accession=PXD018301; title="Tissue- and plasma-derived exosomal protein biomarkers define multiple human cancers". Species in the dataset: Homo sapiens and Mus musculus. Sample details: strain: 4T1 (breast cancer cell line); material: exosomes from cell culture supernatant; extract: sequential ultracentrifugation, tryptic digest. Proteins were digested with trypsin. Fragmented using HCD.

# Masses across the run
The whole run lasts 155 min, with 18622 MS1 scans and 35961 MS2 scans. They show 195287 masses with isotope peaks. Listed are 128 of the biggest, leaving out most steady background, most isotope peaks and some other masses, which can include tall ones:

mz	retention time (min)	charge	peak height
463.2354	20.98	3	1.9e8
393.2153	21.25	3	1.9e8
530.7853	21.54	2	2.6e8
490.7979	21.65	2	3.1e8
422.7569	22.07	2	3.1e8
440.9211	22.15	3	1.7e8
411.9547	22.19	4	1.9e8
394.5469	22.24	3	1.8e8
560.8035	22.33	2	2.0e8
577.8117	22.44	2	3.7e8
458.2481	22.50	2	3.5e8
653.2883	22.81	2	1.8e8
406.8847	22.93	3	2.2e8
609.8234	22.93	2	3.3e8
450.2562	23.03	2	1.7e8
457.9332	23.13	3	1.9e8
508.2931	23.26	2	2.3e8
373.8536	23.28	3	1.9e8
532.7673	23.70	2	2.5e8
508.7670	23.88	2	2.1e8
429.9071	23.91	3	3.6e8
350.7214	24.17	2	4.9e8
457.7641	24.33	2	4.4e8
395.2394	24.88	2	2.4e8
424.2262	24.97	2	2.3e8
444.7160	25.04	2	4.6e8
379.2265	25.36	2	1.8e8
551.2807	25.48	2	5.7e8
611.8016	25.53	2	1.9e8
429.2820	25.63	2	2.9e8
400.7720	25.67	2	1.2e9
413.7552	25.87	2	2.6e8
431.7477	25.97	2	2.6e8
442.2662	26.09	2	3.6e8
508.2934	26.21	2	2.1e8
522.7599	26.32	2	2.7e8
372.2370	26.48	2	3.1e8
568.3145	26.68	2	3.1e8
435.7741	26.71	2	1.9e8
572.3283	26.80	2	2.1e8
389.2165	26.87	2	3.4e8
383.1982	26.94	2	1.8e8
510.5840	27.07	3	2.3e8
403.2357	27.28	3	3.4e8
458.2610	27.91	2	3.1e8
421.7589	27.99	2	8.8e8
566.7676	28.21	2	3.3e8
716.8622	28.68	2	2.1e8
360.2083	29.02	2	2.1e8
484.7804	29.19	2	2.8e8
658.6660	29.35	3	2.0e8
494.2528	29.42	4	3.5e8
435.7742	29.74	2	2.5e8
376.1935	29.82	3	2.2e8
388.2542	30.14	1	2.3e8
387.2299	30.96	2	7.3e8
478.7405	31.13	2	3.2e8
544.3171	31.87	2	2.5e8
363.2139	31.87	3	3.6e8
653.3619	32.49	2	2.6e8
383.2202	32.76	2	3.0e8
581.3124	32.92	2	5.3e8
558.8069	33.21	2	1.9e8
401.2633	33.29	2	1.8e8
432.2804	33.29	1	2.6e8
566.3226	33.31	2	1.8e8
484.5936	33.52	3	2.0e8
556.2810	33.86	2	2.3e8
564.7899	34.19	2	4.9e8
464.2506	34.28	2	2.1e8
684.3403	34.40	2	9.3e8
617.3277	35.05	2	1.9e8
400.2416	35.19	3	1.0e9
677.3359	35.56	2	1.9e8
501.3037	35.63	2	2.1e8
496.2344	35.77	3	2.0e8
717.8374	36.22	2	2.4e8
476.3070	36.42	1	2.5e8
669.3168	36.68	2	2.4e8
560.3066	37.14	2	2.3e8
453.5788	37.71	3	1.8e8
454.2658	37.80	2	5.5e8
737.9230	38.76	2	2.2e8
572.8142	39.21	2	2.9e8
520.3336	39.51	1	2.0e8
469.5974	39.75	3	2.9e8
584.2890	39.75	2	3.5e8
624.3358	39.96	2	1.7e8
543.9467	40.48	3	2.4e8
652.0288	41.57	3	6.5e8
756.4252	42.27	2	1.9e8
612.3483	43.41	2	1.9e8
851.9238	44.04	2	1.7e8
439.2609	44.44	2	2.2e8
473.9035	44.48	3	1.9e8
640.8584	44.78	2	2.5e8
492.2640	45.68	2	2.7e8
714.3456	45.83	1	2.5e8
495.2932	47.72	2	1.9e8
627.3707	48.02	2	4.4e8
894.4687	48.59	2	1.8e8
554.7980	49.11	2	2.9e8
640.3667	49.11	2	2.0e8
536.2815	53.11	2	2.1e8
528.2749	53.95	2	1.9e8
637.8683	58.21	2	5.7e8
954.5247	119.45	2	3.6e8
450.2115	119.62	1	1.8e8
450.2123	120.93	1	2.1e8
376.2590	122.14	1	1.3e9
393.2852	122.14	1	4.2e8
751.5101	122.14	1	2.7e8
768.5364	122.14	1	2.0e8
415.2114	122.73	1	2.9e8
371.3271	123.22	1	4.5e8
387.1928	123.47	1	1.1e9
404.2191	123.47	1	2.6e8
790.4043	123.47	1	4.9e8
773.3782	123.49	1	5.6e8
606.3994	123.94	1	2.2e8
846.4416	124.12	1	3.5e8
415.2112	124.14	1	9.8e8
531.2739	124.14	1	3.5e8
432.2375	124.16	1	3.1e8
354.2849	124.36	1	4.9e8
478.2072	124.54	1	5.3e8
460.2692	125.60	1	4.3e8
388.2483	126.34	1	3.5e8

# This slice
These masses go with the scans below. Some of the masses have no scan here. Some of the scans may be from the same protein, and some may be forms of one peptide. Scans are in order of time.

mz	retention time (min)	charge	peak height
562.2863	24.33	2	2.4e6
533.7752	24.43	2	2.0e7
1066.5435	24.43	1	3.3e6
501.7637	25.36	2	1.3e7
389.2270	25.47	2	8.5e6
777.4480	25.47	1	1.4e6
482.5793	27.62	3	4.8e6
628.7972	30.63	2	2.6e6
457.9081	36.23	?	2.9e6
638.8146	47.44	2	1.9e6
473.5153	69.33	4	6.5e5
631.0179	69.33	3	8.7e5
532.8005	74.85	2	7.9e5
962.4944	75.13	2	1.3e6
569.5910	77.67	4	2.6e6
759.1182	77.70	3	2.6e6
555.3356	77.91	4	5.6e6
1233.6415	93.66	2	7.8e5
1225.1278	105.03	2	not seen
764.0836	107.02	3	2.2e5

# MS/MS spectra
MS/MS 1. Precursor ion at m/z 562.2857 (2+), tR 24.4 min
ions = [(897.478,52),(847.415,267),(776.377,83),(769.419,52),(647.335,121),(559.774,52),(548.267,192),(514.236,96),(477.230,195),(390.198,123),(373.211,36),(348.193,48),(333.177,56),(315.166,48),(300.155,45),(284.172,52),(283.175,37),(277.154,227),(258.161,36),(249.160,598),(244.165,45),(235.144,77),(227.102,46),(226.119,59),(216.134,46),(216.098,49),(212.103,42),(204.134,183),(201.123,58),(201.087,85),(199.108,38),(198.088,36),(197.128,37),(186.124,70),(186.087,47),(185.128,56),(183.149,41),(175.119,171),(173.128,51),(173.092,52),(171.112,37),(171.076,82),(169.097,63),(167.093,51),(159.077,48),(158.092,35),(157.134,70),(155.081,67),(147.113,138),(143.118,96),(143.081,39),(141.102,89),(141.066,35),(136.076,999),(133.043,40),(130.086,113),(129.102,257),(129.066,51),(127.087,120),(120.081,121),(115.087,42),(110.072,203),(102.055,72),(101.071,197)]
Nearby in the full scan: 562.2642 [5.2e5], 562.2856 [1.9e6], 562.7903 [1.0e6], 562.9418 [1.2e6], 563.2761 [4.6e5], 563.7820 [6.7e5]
Annotated peaks: 102.055 [imm. E], 129.102 [y1-H2O], 130.086 [y1-NH3], 136.076 [imm. Y], 141.066 [int(AS-H2O)], 143.118 [int(VA-CO)], 147.113 [y1], 157.134 [int(LA-CO)], 159.077 [int(AS)], 171.112 [int(VA)], 173.092 [int(AE-CO)], 185.128 [int(LA)], 198.088 [int(ASG-H2O)], 201.087 [int(AE)], 216.098 [int(ASG)], 249.160 [a2], 277.154 [b2], 300.155 [int(AEV)], 315.166 [y2-H2O], 333.177 [y2], 348.193 [b3], 390.198 [y3], 477.230 [b4], 548.267 [y5], 647.335 [b6], 776.377 [y7], 847.415 [y8]
Candidates, best first:
#1 YLAEVASGE(+57.02)K 75%
Protein: 14-3-3 protein eta (Ywhah, P68510), if the peptide is right

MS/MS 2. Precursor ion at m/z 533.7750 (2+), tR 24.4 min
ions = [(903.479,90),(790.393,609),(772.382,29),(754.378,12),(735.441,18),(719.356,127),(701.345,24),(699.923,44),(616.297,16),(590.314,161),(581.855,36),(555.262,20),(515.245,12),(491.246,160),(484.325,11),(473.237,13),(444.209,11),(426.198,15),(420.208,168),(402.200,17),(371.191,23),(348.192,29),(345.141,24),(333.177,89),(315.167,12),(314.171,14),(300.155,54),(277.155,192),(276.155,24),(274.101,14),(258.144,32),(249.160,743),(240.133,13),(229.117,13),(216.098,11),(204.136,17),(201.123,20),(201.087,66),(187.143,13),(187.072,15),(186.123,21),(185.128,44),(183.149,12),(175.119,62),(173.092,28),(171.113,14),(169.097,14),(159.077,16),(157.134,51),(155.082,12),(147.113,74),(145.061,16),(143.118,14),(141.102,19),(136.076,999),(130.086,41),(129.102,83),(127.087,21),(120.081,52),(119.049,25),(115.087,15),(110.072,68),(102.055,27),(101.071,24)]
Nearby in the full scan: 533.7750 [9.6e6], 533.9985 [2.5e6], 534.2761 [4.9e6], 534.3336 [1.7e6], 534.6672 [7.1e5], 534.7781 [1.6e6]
Annotated peaks: 102.055 [imm. E], 129.102 [y1-H2O], 130.086 [y1-NH3], 136.076 [imm. Y], 143.118 [int(VA-CO)], 145.061 [int(SG)], 147.113 [y1], 157.134 [int(LA-CO)], 159.077 [int(AS)], 171.113 [int(VA)], 173.092 [int(AE-CO)], 185.128 [int(LA)], 187.072 [int(GE)], 201.087 [int(AE)], 201.123 [int(EV-CO)], 216.098 [int(ASG)], 229.117 [int(EV)], 249.160 [a2], 258.144 [y2-H2O], 274.101 [int(SGE)], 276.155 [y2], 277.155 [b2], 300.155 [int(AEV)], 314.171 [int(LAE)], 315.167 [y3-H2O], 333.177 [y3], 345.141 [int(ASGE)], 348.192 [b3], 371.191 [int(AEVA)], 402.200 [y4-H2O], 420.208 [y4], 473.237 [y5-H2O], 491.246 [y5], 590.314 [y6], 701.345 [y7-H2O], 719.356 [y7], 772.382 [y8-H2O], 790.393 [y8], 903.479 [y9]
Candidates, best first:
#1 YLAEVASGEK 99%
Protein: 14-3-3 protein eta (Ywhah, P68510)

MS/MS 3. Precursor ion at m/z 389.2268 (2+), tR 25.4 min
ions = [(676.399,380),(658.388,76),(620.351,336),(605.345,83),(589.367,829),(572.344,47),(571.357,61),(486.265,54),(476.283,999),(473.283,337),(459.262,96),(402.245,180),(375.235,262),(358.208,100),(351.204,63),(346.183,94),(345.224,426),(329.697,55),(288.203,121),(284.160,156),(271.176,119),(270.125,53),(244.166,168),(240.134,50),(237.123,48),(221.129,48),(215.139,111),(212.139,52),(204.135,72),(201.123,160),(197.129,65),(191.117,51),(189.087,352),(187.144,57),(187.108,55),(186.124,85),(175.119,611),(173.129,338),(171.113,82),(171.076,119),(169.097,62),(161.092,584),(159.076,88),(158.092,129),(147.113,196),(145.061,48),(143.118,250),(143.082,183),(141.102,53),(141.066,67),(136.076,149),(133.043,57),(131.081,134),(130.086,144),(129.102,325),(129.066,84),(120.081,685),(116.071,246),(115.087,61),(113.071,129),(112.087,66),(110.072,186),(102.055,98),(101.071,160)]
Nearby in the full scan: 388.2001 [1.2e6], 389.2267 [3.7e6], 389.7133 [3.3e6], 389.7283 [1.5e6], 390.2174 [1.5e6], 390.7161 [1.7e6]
Annotated peaks: 112.087 [imm. R-NH3], 158.092 [y1-NH3], 161.092 [a2], 171.076 [b2-H2O], 173.129 [int(SL-CO)], 175.119 [y1], 187.144 [int(LT-CO)], 189.087 [b2], 197.129 [int(LT-H2O)], 201.123 [int(SL)], 215.139 [int(LT)], 271.176 [y2-NH3], 284.160 [b3-H2O], 288.203 [y2], 329.697 [y6-H2O++], 358.208 [y3-NH3], 375.235 [y3], 476.283 [y4], 571.357 [y5-H2O], 572.344 [y5-NH3], 589.367 [y5], 658.388 [y6-H2O], 676.399 [y6]
Candidates, best first:
#1 TSLTSLR 99%
Protein: DNA segment, Chr 17, human D6S56E 5 (D17H6S56E-5, A0ABJ3HKP8)

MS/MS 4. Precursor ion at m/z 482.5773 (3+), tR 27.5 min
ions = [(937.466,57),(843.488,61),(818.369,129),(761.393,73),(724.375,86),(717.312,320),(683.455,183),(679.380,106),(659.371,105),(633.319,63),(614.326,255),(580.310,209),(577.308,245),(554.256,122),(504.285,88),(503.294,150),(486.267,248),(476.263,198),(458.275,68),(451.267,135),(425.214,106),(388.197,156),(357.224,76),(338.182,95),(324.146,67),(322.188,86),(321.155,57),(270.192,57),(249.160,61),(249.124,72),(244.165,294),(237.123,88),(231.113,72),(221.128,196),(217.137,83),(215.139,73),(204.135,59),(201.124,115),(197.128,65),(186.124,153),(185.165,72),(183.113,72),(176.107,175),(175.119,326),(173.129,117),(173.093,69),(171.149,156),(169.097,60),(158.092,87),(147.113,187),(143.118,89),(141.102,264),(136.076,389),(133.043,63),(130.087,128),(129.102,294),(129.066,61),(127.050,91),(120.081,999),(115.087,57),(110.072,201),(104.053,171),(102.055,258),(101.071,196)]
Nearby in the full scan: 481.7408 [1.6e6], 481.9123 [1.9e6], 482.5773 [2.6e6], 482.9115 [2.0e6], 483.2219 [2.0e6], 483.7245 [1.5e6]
Annotated peaks: 102.055 [imm. E], 110.072 [imm. H], 136.076 [imm. Y], 158.092 [y1-NH3], 175.119 [y1], 321.155 [y2-NH3], 338.182 [y2], 451.267 [y3], 580.310 [y4], 679.380 [y5], 937.466 [y7]
Candidates, best first:
#1 K(+57.02)WHEEVEIYR 45%
#2 (+57.02)-KWHEEVEIYR 45%
Protein: Apolipoprotein A-I (APOA1, P15497, Bos taurus), a common contaminant

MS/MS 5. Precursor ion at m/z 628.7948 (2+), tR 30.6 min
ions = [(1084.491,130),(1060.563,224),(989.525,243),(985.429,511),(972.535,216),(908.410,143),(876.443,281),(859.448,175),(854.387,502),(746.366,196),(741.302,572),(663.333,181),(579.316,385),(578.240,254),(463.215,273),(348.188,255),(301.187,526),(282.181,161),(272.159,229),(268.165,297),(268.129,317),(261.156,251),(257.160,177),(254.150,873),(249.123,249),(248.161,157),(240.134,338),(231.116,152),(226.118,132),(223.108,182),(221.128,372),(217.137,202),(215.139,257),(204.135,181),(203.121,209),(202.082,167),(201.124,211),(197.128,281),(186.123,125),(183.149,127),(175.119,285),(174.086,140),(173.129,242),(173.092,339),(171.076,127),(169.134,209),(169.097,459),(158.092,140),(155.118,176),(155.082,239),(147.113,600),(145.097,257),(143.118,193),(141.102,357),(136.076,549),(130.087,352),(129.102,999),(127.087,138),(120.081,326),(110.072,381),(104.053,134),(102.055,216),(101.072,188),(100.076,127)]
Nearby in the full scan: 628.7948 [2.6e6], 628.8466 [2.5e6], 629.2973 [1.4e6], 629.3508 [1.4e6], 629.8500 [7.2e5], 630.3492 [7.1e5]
Annotated peaks: 104.053 [imm. M], 129.102 [y1-H2O], 130.087 [y1-NH3], 136.076 [imm. Y], 145.097 [a2], 147.113 [y1], 155.082 [b2-H2O], 173.092 [b2], 254.150 [b3-H2O], 261.156 [y2], 272.159 [b3], 348.188 [y3], 463.215 [y4], 578.240 [y5], 741.302 [y6], 854.387 [y7], 985.429 [y8], 1084.491 [y9]
Candidates, best first:
#1 ATVMLYDDSNK 99%
Protein: Vasodilator-stimulated phosphoprotein (Vasp, P70460)

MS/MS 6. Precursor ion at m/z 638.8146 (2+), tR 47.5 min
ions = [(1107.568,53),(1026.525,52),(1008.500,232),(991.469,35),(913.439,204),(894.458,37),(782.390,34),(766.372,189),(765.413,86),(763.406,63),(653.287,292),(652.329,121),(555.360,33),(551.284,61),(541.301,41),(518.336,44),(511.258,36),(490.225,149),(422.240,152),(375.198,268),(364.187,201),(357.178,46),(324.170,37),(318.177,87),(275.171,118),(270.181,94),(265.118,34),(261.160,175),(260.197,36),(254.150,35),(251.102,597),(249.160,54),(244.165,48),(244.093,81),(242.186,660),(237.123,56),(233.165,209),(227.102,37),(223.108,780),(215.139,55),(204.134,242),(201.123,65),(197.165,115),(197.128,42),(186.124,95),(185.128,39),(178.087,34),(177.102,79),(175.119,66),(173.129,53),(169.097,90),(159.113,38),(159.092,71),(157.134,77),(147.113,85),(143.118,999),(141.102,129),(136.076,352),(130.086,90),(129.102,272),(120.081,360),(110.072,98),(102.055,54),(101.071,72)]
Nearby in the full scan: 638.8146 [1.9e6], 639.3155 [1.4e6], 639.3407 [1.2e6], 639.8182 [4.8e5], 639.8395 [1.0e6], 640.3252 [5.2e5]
Annotated peaks: 120.081 [imm. F], 129.102 [y1-H2O], 130.086 [y1-NH3], 136.076 [imm. Y], 147.113 [y1], 223.108 [a2], 233.165 [int(IF-CO)], 251.102 [b2], 261.160 [int(IF)], 318.177 [y3], 364.187 [b3], 490.225 [y4], 511.258 [b4], 653.287 [y5], 766.372 [y6], 913.439 [y7], 1026.525 [y8]
Candidates, best first:
#1 SYIFIYD(+57.02)GNK 50%
#2 SYIFIYDGNK(+57.02) 10%
Protein: Leukocyte surface antigen CD47 (Cd47, Q61735), if the peptide is right

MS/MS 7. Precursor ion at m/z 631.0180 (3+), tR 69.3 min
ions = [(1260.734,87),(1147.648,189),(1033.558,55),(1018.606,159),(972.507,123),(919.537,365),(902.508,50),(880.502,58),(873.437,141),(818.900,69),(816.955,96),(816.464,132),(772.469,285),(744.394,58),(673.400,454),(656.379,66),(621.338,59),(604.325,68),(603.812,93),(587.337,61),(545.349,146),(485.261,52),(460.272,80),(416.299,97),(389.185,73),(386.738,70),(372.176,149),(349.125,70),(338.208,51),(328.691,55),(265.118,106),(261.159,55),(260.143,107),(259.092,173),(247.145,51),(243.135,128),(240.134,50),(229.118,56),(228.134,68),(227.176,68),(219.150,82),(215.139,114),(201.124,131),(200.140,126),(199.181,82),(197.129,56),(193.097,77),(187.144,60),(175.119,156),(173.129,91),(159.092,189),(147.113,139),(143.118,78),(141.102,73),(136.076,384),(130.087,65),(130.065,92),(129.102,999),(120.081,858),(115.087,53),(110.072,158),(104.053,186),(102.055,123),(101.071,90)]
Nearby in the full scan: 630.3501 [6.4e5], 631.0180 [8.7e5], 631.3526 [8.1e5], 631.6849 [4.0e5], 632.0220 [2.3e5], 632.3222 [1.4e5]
Annotated peaks: 101.071 [imm. Q], 102.055 [imm. E], 104.053 [imm. M], 120.081 [imm. F], 129.102 [y1-H2O], 130.087 [y1-NH3], 147.113 [y1], 199.181 [int(II-CO)], 200.140 [y3-NH3++], 201.124 [int(EV-CO)], 215.139 [int(EI-CO)], 219.150 [int(VF-CO)], 227.176 [int(II)], 228.134 [int(VQ)], 229.118 [int(EV)], 243.135 [int(EI)], 247.145 [int(VF)], 259.092 [int(EE)], 260.143 [b2], 328.691 [y5-NH3++], 372.176 [int(EEI)], 386.738 [y6++], 389.185 [b3], 416.299 [y3], 460.272 [y7++], 485.261 [int(EEII)], 587.337 [y14+++], 656.379 [y5-NH3], 673.400 [y5], 744.394 [b6], 772.469 [y6], 873.437 [b7], 880.502 [y14++], 902.508 [y7-NH3], 919.537 [y7], 972.507 [b8], 1018.606 [y8], 1147.648 [y9], 1260.734 [y10]
Candidates, best first:
#1 MKEEIIEVFVQELRK 99%
Protein: Vasodilator-stimulated phosphoprotein (Vasp, P70460)

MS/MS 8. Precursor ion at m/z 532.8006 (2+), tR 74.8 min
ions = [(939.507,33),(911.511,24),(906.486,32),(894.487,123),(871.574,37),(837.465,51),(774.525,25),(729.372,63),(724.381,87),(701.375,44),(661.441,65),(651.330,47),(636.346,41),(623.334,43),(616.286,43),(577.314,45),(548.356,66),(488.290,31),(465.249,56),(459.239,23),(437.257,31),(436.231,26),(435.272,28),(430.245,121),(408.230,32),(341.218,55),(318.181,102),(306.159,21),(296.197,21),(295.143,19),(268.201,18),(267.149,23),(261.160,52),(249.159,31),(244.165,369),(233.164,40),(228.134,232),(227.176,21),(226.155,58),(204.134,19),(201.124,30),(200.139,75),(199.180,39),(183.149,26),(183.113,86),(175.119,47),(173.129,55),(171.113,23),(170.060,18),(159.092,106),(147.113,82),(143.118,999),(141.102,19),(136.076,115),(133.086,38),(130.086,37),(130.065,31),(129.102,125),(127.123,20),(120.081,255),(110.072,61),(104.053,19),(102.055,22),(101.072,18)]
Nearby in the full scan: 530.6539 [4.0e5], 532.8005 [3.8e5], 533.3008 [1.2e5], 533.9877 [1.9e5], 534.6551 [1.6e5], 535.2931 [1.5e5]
Annotated peaks: 120.081 [imm. F], 129.102 [y1-H2O], 130.086 [y1-NH3], 143.118 [a1], 147.113 [y1], 159.092 [imm. W], 171.113 [b1], 200.139 [a2], 226.155 [y2-H2O], 228.134 [b2], 233.164 [int(LF-CO)], 244.165 [y2], 261.160 [int(LF)], 267.149 [int(FF-CO)], 295.143 [int(FF)], 318.181 [int(GLF)], 341.218 [b3], 408.230 [int(LFF)], 430.245 [y3], 465.249 [int(GLFF)], 488.290 [b4], 577.314 [y4], 724.381 [y5], 837.465 [y6], 894.487 [y7]
Candidates, best first:
#1 (+57.02)-IGLFFWPK 90%
Protein: Band 4.1-like protein 5 (Epb41l5, Q8BGS1) (or a close relative)

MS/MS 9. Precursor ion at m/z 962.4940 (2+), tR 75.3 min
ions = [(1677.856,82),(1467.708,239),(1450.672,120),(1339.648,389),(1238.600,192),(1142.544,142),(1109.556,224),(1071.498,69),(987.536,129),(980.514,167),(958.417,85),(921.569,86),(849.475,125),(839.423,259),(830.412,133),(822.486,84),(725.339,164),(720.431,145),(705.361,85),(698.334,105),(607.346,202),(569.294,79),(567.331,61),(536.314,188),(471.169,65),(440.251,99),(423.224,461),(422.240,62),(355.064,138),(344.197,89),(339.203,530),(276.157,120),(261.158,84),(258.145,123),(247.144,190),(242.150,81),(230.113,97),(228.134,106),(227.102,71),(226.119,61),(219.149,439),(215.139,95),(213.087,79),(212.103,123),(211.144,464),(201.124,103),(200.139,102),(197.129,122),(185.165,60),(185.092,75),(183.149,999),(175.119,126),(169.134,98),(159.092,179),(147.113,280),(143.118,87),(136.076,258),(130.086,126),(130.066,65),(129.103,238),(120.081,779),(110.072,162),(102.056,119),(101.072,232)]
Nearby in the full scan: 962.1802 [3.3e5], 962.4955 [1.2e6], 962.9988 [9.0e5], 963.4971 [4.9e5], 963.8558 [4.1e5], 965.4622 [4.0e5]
Annotated peaks: 101.072 [imm. Q], 102.056 [imm. E], 120.081 [imm. F], 129.103 [y1-H2O], 130.086 [y1-NH3], 147.113 [y1], 169.134 [int(VP-CO)], 183.149 [int(PI-CO)], 197.129 [int(VP)], 211.144 [int(PI)], 212.103 [int(QT-H2O)], 219.149 [a2], 230.113 [int(QT)], 242.150 [int(IQ)], 247.144 [b2], 258.145 [y2-H2O], 261.158 [int(IF)], 276.157 [y2], 339.203 [int(PIQ)], 344.197 [b3], 423.224 [y3], 440.251 [int(PIQT)], 536.314 [y4], 567.331 [b5-H2O], 569.294 [int(PIQTE)], 607.346 [y5], 698.334 [int(PIQTEE)], 720.431 [y6], 839.423 [y14++], 849.475 [y7], 980.514 [y8], 1109.556 [y9], 1238.600 [y10], 1339.648 [y11], 1450.672 [y12-NH3], 1467.708 [y12], 1677.856 [y14]
Candidates, best first:
#1 FVPIQTEEMELAIFEK 99%
Protein: Band 4.1-like protein 5 (Epb41l5, Q8BGS1)

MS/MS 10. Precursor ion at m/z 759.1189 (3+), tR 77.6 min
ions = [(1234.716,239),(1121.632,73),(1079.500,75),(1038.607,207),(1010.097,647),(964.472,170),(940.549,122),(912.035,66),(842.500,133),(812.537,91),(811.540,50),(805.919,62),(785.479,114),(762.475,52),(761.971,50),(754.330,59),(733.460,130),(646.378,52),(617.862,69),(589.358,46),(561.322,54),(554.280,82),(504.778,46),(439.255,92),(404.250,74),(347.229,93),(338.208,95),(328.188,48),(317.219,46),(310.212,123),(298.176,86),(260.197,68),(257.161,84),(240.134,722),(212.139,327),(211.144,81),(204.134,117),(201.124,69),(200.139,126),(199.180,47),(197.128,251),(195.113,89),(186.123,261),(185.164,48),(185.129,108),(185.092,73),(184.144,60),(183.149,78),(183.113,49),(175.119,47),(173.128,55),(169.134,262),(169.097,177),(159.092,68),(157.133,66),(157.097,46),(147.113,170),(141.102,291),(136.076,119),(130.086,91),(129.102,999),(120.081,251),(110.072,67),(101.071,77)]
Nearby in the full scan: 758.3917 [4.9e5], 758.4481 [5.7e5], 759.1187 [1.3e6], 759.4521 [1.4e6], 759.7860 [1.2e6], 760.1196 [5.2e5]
Annotated peaks: 101.071 [imm. Q], 129.102 [y1-H2O], 130.086 [y1-NH3], 147.113 [y1], 183.113 [b2-NH3], 200.139 [b2], 260.197 [y2], 347.229 [y3], 646.378 [y5], 761.971 [y13++], 762.475 [y13++ M+1], 842.500 [y7], 940.549 [y16++], 1038.607 [y18++]
Candidates, best first:
#1 AKPVLEDLRQGLLPVLE(+57.02)SLK 15%
#2 (+57.02)-AKPVLEDLRQGLLPVLESLK 10%
Protein: Apolipoprotein A-I (APOA1, P15497, Bos taurus), a common contaminant, if the peptide is right

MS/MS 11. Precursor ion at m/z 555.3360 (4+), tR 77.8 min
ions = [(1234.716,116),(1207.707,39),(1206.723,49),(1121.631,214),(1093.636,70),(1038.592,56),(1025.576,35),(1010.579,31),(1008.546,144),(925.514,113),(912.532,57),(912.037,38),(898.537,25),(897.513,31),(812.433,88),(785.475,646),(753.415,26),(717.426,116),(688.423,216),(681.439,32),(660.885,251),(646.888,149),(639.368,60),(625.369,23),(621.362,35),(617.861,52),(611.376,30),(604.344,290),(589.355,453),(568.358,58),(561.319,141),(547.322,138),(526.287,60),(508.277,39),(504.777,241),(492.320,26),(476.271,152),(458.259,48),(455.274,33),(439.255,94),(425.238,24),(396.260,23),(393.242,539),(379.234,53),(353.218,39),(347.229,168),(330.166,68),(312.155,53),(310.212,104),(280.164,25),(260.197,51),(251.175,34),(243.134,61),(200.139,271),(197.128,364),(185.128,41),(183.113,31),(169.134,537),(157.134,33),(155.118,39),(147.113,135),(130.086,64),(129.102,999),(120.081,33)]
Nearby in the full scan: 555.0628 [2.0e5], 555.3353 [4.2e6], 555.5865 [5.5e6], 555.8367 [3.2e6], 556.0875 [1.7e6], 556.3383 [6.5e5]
Annotated peaks: 129.102 [y1-H2O], 130.086 [y1-NH3], 147.113 [y1], 169.134 [int(PV-CO)], 183.113 [b2-NH3], 197.128 [int(PV)], 200.139 [b2], 243.134 [int(LE)], 260.197 [y2], 280.164 [b3-NH3], 310.212 [int(PVL)], 312.155 [int(LES-H2O)], 330.166 [int(LES)], 347.229 [y3], 379.234 [b4-NH3], 393.242 [y7++], 396.260 [b4], 425.238 [b8-NH3++], 439.255 [int(PVLE)], 455.274 [int(LRQG)], 458.259 [y4-H2O], 476.271 [y4], 492.320 [b5-NH3], 526.287 [int(PVLES)], 589.355 [y5], 604.344 [b11++], 621.362 [b6-NH3], 639.368 [int(PVLESL)], 660.885 [b12++], 688.423 [y6], 717.426 [b13++], 753.415 [b7], 785.475 [y7], 912.037 [y16++], 912.532 [y16++ M+1]
Candidates, best first:
#1 AKPVLEDLRQGLLPVLESLK 99%
Protein: Apolipoprotein A-I (APOA1, P15497, Bos taurus), a common contaminant

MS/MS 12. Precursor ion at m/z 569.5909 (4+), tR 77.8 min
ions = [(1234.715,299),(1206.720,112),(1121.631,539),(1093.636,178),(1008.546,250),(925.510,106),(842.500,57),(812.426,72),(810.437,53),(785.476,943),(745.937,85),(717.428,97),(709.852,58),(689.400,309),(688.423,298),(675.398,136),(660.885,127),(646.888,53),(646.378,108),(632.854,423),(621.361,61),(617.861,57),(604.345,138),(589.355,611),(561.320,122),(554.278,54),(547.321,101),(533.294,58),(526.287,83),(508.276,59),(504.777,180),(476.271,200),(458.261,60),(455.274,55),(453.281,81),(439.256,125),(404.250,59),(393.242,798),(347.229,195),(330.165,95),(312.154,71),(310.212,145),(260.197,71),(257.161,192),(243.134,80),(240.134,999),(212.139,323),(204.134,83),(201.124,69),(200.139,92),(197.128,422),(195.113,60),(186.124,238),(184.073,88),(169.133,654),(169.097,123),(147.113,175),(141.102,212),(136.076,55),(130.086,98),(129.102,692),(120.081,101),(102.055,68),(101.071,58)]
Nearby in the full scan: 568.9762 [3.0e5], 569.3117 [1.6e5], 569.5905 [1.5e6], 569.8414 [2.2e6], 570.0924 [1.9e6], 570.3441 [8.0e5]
Relative to scan 11, this peptide measures about 57.02 Da heavier. Recurring here: that scan's y1, y2, y3, y4, y5, y6, y7 and y7++. Shifted by that mass, divided by the ion's charge: scan 11's b2 to 257.161, b4 to 453.281, b7 to 810.437, b11++ to 632.854, b12++ to 689.400.
Annotated peaks: 101.071 [a1], 102.055 [imm. E], 120.081 [b2-H2O++], 129.102 [y1-H2O], 130.086 [y1-NH3], 147.113 [y1], 169.097 [b3-NH3++], 169.133 [int(PV-CO)], 197.128 [int(PV)], 201.124 [int(SL)], 240.134 [b2-NH3], 243.134 [int(LE)], 257.161 [b2], 260.197 [y2], 310.212 [int(PVL)], 312.154 [int(LES-H2O)], 330.165 [int(LES)], 347.229 [y3], 393.242 [y7++], 439.256 [int(PVLE)], 453.281 [b4], 455.274 [int(LRQG)], 458.261 [y4-H2O], 476.271 [y4], 526.287 [int(PVLES)], 554.278 [int(PVLED)], 589.355 [y5], 604.345 [b10++], 632.854 [b11++], 688.423 [y6], 689.400 [b12++], 745.937 [b13++], 785.476 [y7], 810.437 [b7]
Candidates, best first:
#1 (+57.02)-AKPVLEDLRQGLLPVLESLK 55%
#2 AK(+57.02)PVLEDLRQGLLPVLESLK 20%
Protein: Apolipoprotein A-I (APOA1, P15497, Bos taurus), a common contaminant, if the peptide is right

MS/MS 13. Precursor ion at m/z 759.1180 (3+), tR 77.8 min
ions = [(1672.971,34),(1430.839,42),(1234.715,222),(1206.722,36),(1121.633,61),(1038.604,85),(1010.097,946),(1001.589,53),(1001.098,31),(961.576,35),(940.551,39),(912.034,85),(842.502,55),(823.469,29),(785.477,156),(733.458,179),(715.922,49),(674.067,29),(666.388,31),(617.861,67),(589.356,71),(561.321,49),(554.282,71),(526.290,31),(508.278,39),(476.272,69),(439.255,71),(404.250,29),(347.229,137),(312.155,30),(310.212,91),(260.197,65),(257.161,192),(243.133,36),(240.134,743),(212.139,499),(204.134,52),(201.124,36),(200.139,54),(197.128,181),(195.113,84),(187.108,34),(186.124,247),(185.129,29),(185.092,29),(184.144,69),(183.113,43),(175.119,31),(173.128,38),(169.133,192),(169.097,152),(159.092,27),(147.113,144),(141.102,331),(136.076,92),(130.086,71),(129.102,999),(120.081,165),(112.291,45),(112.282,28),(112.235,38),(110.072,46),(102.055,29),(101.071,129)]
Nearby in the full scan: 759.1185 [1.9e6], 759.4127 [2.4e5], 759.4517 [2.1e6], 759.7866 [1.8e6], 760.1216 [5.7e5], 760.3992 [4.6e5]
Annotated peaks: 101.071 [a1], 102.055 [imm. E], 120.081 [b2-H2O++], 129.102 [y1-H2O], 130.086 [y1-NH3], 147.113 [y1], 169.097 [b3-NH3++], 169.133 [int(PV-CO)], 173.128 [int(SL-CO)], 183.113 [int(SL-H2O)], 197.128 [int(PV)], 201.124 [int(SL)], 240.134 [b2-NH3], 243.133 [int(LE)], 257.161 [b2], 260.197 [y2], 310.212 [int(PVL)], 347.229 [y3], 439.255 [int(PVLE)], 476.272 [y4], 526.290 [int(PVLES)], 554.282 [int(PVLED)], 589.356 [y5], 733.458 [y13++], 785.477 [y7], 912.034 [y16++], 961.576 [y17++], 1001.098 [y18-H2O++], 1001.589 [y18-NH3++], 1010.097 [y18++]
Candidates, best first:
#1 (+57.02)-AKPVLEDLRQGLLPVLESLK 40%
#2 AK(+57.02)PVLEDLRQGLLPVLESLK 30%
Protein: Apolipoprotein A-I (APOA1, P15497, Bos taurus), a common contaminant, if the peptide is right

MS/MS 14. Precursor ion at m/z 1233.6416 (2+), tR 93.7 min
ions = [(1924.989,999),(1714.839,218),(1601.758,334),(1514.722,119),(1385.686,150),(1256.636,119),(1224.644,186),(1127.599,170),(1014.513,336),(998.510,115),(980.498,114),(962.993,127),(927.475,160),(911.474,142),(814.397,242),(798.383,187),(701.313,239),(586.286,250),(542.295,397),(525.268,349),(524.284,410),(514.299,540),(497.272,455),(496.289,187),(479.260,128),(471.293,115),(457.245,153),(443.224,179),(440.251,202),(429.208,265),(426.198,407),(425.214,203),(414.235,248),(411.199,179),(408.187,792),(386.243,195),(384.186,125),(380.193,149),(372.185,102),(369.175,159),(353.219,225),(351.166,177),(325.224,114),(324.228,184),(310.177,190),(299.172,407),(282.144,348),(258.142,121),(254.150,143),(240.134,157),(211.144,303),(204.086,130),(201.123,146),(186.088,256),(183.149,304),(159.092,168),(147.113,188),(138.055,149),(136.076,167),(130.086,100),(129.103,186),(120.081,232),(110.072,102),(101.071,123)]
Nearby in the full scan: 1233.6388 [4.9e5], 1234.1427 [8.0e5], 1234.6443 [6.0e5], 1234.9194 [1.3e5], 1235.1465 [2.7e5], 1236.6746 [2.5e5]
Annotated peaks: 101.071 [a1], 120.081 [imm. F], 129.103 [y1-H2O], 130.086 [y1-NH3], 136.076 [imm. Y], 147.113 [y1], 183.149 [int(PI-CO)], 186.088 [b2], 201.123 [int(LS)], 211.144 [int(PI)], 254.150 [int(GVP)], 282.144 [b3-NH3], 299.172 [b3], 310.177 [y2], 324.228 [int(PIL)], 369.175 [b4-NH3], 425.214 [b5-H2O], 426.198 [b5-NH3], 443.224 [b5], 457.245 [y3], 514.299 [a6], 524.284 [b6-H2O], 525.268 [b6-NH3], 542.295 [b6], 586.286 [y4], 701.313 [y5], 814.397 [y6], 927.475 [y7], 962.993 [y16++], 1014.513 [y8], 1127.599 [y9], 1224.644 [parent-H2O++], 1256.636 [y10], 1385.686 [y11], 1514.722 [y12], 1601.758 [y13], 1714.839 [y14], 1924.989 [y16]
Candidates, best first:
#1 QGLSGVPILSEEELSLLDEFYK 99%
Protein: Caprin-1 (Caprin1, Q60865)

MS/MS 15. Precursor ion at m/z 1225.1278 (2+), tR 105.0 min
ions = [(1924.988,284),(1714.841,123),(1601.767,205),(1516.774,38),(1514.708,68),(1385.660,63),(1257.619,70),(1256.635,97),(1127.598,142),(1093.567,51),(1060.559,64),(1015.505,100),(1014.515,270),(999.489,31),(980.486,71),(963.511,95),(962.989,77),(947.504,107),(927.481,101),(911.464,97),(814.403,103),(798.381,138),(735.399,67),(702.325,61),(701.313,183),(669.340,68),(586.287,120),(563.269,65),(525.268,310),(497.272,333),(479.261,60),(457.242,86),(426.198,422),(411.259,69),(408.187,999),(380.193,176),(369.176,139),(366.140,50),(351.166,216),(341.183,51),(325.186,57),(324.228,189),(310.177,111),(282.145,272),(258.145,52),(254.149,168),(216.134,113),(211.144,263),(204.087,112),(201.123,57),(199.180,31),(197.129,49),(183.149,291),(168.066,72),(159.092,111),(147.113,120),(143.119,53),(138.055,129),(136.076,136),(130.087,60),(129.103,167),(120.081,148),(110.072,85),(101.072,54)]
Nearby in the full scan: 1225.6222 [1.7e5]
Against scan 14, the neutral mass is about 17.03 Da lighter. Recurring here: scan 14's y9, y10, y11, y12, y13, y14, y16 and y16++. Shifted by that mass: scan 14's b3 to 282.145, b5 to 426.198, b6 to 525.268.
Annotated peaks: 101.072 [imm. Q], 120.081 [imm. F], 129.103 [y1-H2O], 130.087 [y1-NH3], 136.076 [imm. Y], 147.113 [y1], 183.149 [int(PI-CO)], 197.129 [int(VP)], 201.123 [int(LS)], 211.144 [int(PI)], 254.149 [a3], 258.145 [int(GLS)], 282.145 [b3], 310.177 [y2], 324.228 [int(PIL)], 341.183 [a4], 351.166 [b4-H2O], 369.176 [b4], 408.187 [b5-H2O], 411.259 [int(PILS)], 426.198 [b5], 457.242 [y3], 497.272 [a6], 525.268 [b6], 586.287 [y4], 669.340 [int(PILSEE)], 701.313 [y5], 735.399 [b8], 814.403 [y6], 927.481 [y7], 962.989 [y16++], 1014.515 [y8], 1127.598 [y9], 1256.635 [y10], 1385.660 [y11], 1514.708 [y12], 1601.767 [y13], 1714.841 [y14], 1924.988 [y16]
Candidates, best first:
#1 (-17.03)-QGLSGVPILSEEELSLLDEFYK 99%
Protein: Caprin-1 (Caprin1, Q60865)

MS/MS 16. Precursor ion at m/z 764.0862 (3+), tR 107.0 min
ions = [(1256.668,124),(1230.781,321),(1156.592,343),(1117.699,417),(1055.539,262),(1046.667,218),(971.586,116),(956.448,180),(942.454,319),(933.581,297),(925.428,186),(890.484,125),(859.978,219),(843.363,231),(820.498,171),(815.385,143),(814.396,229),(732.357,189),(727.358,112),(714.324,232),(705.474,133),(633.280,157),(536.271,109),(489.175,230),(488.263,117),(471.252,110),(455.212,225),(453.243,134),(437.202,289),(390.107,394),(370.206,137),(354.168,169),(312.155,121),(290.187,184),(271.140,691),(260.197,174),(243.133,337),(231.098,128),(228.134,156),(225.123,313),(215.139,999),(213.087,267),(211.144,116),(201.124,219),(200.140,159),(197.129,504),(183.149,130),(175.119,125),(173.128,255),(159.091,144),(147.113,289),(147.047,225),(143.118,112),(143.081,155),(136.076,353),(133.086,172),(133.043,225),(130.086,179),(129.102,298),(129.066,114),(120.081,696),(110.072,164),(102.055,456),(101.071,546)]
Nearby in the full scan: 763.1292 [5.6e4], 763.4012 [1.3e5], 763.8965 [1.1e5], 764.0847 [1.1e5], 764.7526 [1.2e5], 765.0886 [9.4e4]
Annotated peaks: 102.055 [a1], 120.081 [imm. F], 129.102 [y1-H2O], 130.086 [y1-NH3], 133.043 [imm. C(cam)], 147.113 [y1], 215.139 [a2], 225.123 [b2-H2O], 243.133 [b2], 260.197 [y2], 354.168 [b3-H2O], 390.107 [int(C(+57.02)ND)], 455.212 [b4-H2O], 489.175 [int(VC(+57.02)ND)], 705.474 [y5], 714.324 [b6-H2O], 820.498 [y6], 859.978 [y14++], 933.581 [y7], 1046.667 [y8], 1117.699 [y9], 1230.781 [y10]
Candidates, best first:
#1 ELETVC(+57.02)NDVLALLDK(+57.02)FLIK 65%
Protein: 14-3-3 protein eta (Ywhah, P68510), if the peptide is right

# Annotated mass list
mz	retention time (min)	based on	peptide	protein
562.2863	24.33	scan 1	YLAEVASGE(+57.02)K (uncertain)	Ywhah, if the peptide is right
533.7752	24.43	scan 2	YLAEVASGEK	Ywhah
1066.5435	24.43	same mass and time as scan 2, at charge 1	YLAEVASGEK	Ywhah
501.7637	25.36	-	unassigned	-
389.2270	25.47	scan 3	TSLTSLR	D17H6S56E-5
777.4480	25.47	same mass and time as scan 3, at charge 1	TSLTSLR	D17H6S56E-5
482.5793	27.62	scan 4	K(+57.02)WHEEVEIYR (site uncertain)	APOA1 of Bos taurus, a contaminant
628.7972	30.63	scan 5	ATVMLYDDSNK	Vasp
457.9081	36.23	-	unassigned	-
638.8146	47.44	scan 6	SYIFIYD(+57.02)GNK (only a guess)	Cd47, if the peptide is right
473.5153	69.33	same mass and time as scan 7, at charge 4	MKEEIIEVFVQELRK	Vasp
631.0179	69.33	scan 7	MKEEIIEVFVQELRK	Vasp
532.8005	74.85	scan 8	(+57.02)-IGLFFWPK	Epb41l5 (or a close relative)
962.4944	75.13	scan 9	FVPIQTEEMELAIFEK	Epb41l5
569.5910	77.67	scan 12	(+57.02)-AKPVLEDLRQGLLPVLESLK (uncertain)	APOA1 of Bos taurus, a contaminant, if the peptide is right
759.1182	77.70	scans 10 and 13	(+57.02)-AKPVLEDLRQGLLPVLESLK (only a guess)	APOA1 of Bos taurus, a contaminant, if the peptide is right
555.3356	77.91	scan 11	AKPVLEDLRQGLLPVLESLK	APOA1 of Bos taurus, a contaminant
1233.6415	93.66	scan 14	QGLSGVPILSEEELSLLDEFYK	Caprin1
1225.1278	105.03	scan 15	(-17.03)-QGLSGVPILSEEELSLLDEFYK	Caprin1
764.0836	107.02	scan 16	ELETVC(+57.02)NDVLALLDK(+57.02)FLIK (uncertain)	Ywhah, if the peptide is right

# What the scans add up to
- Scans 4 and 11: 2 peptides of Apolipoprotein A-I (APOA1, P15497, Bos taurus), a common contaminant. These scans cover residues 130-139 and 229-248 of its 265 residues. Scans 10, 12 and 13 may belong here too.
- Scans 5 and 7: 2 peptides of Vasodilator-stimulated phosphoprotein (Vasp, P70460). These scans cover residues 11-21 and 357-371 of its 375 residues.
- Scans 8 and 9: 2 peptides of Band 4.1-like protein 5 (Epb41l5, Q8BGS1). These scans cover residues 189-204 and 263-270 of its 731 residues. 1 of the peptides could also come from a close relative.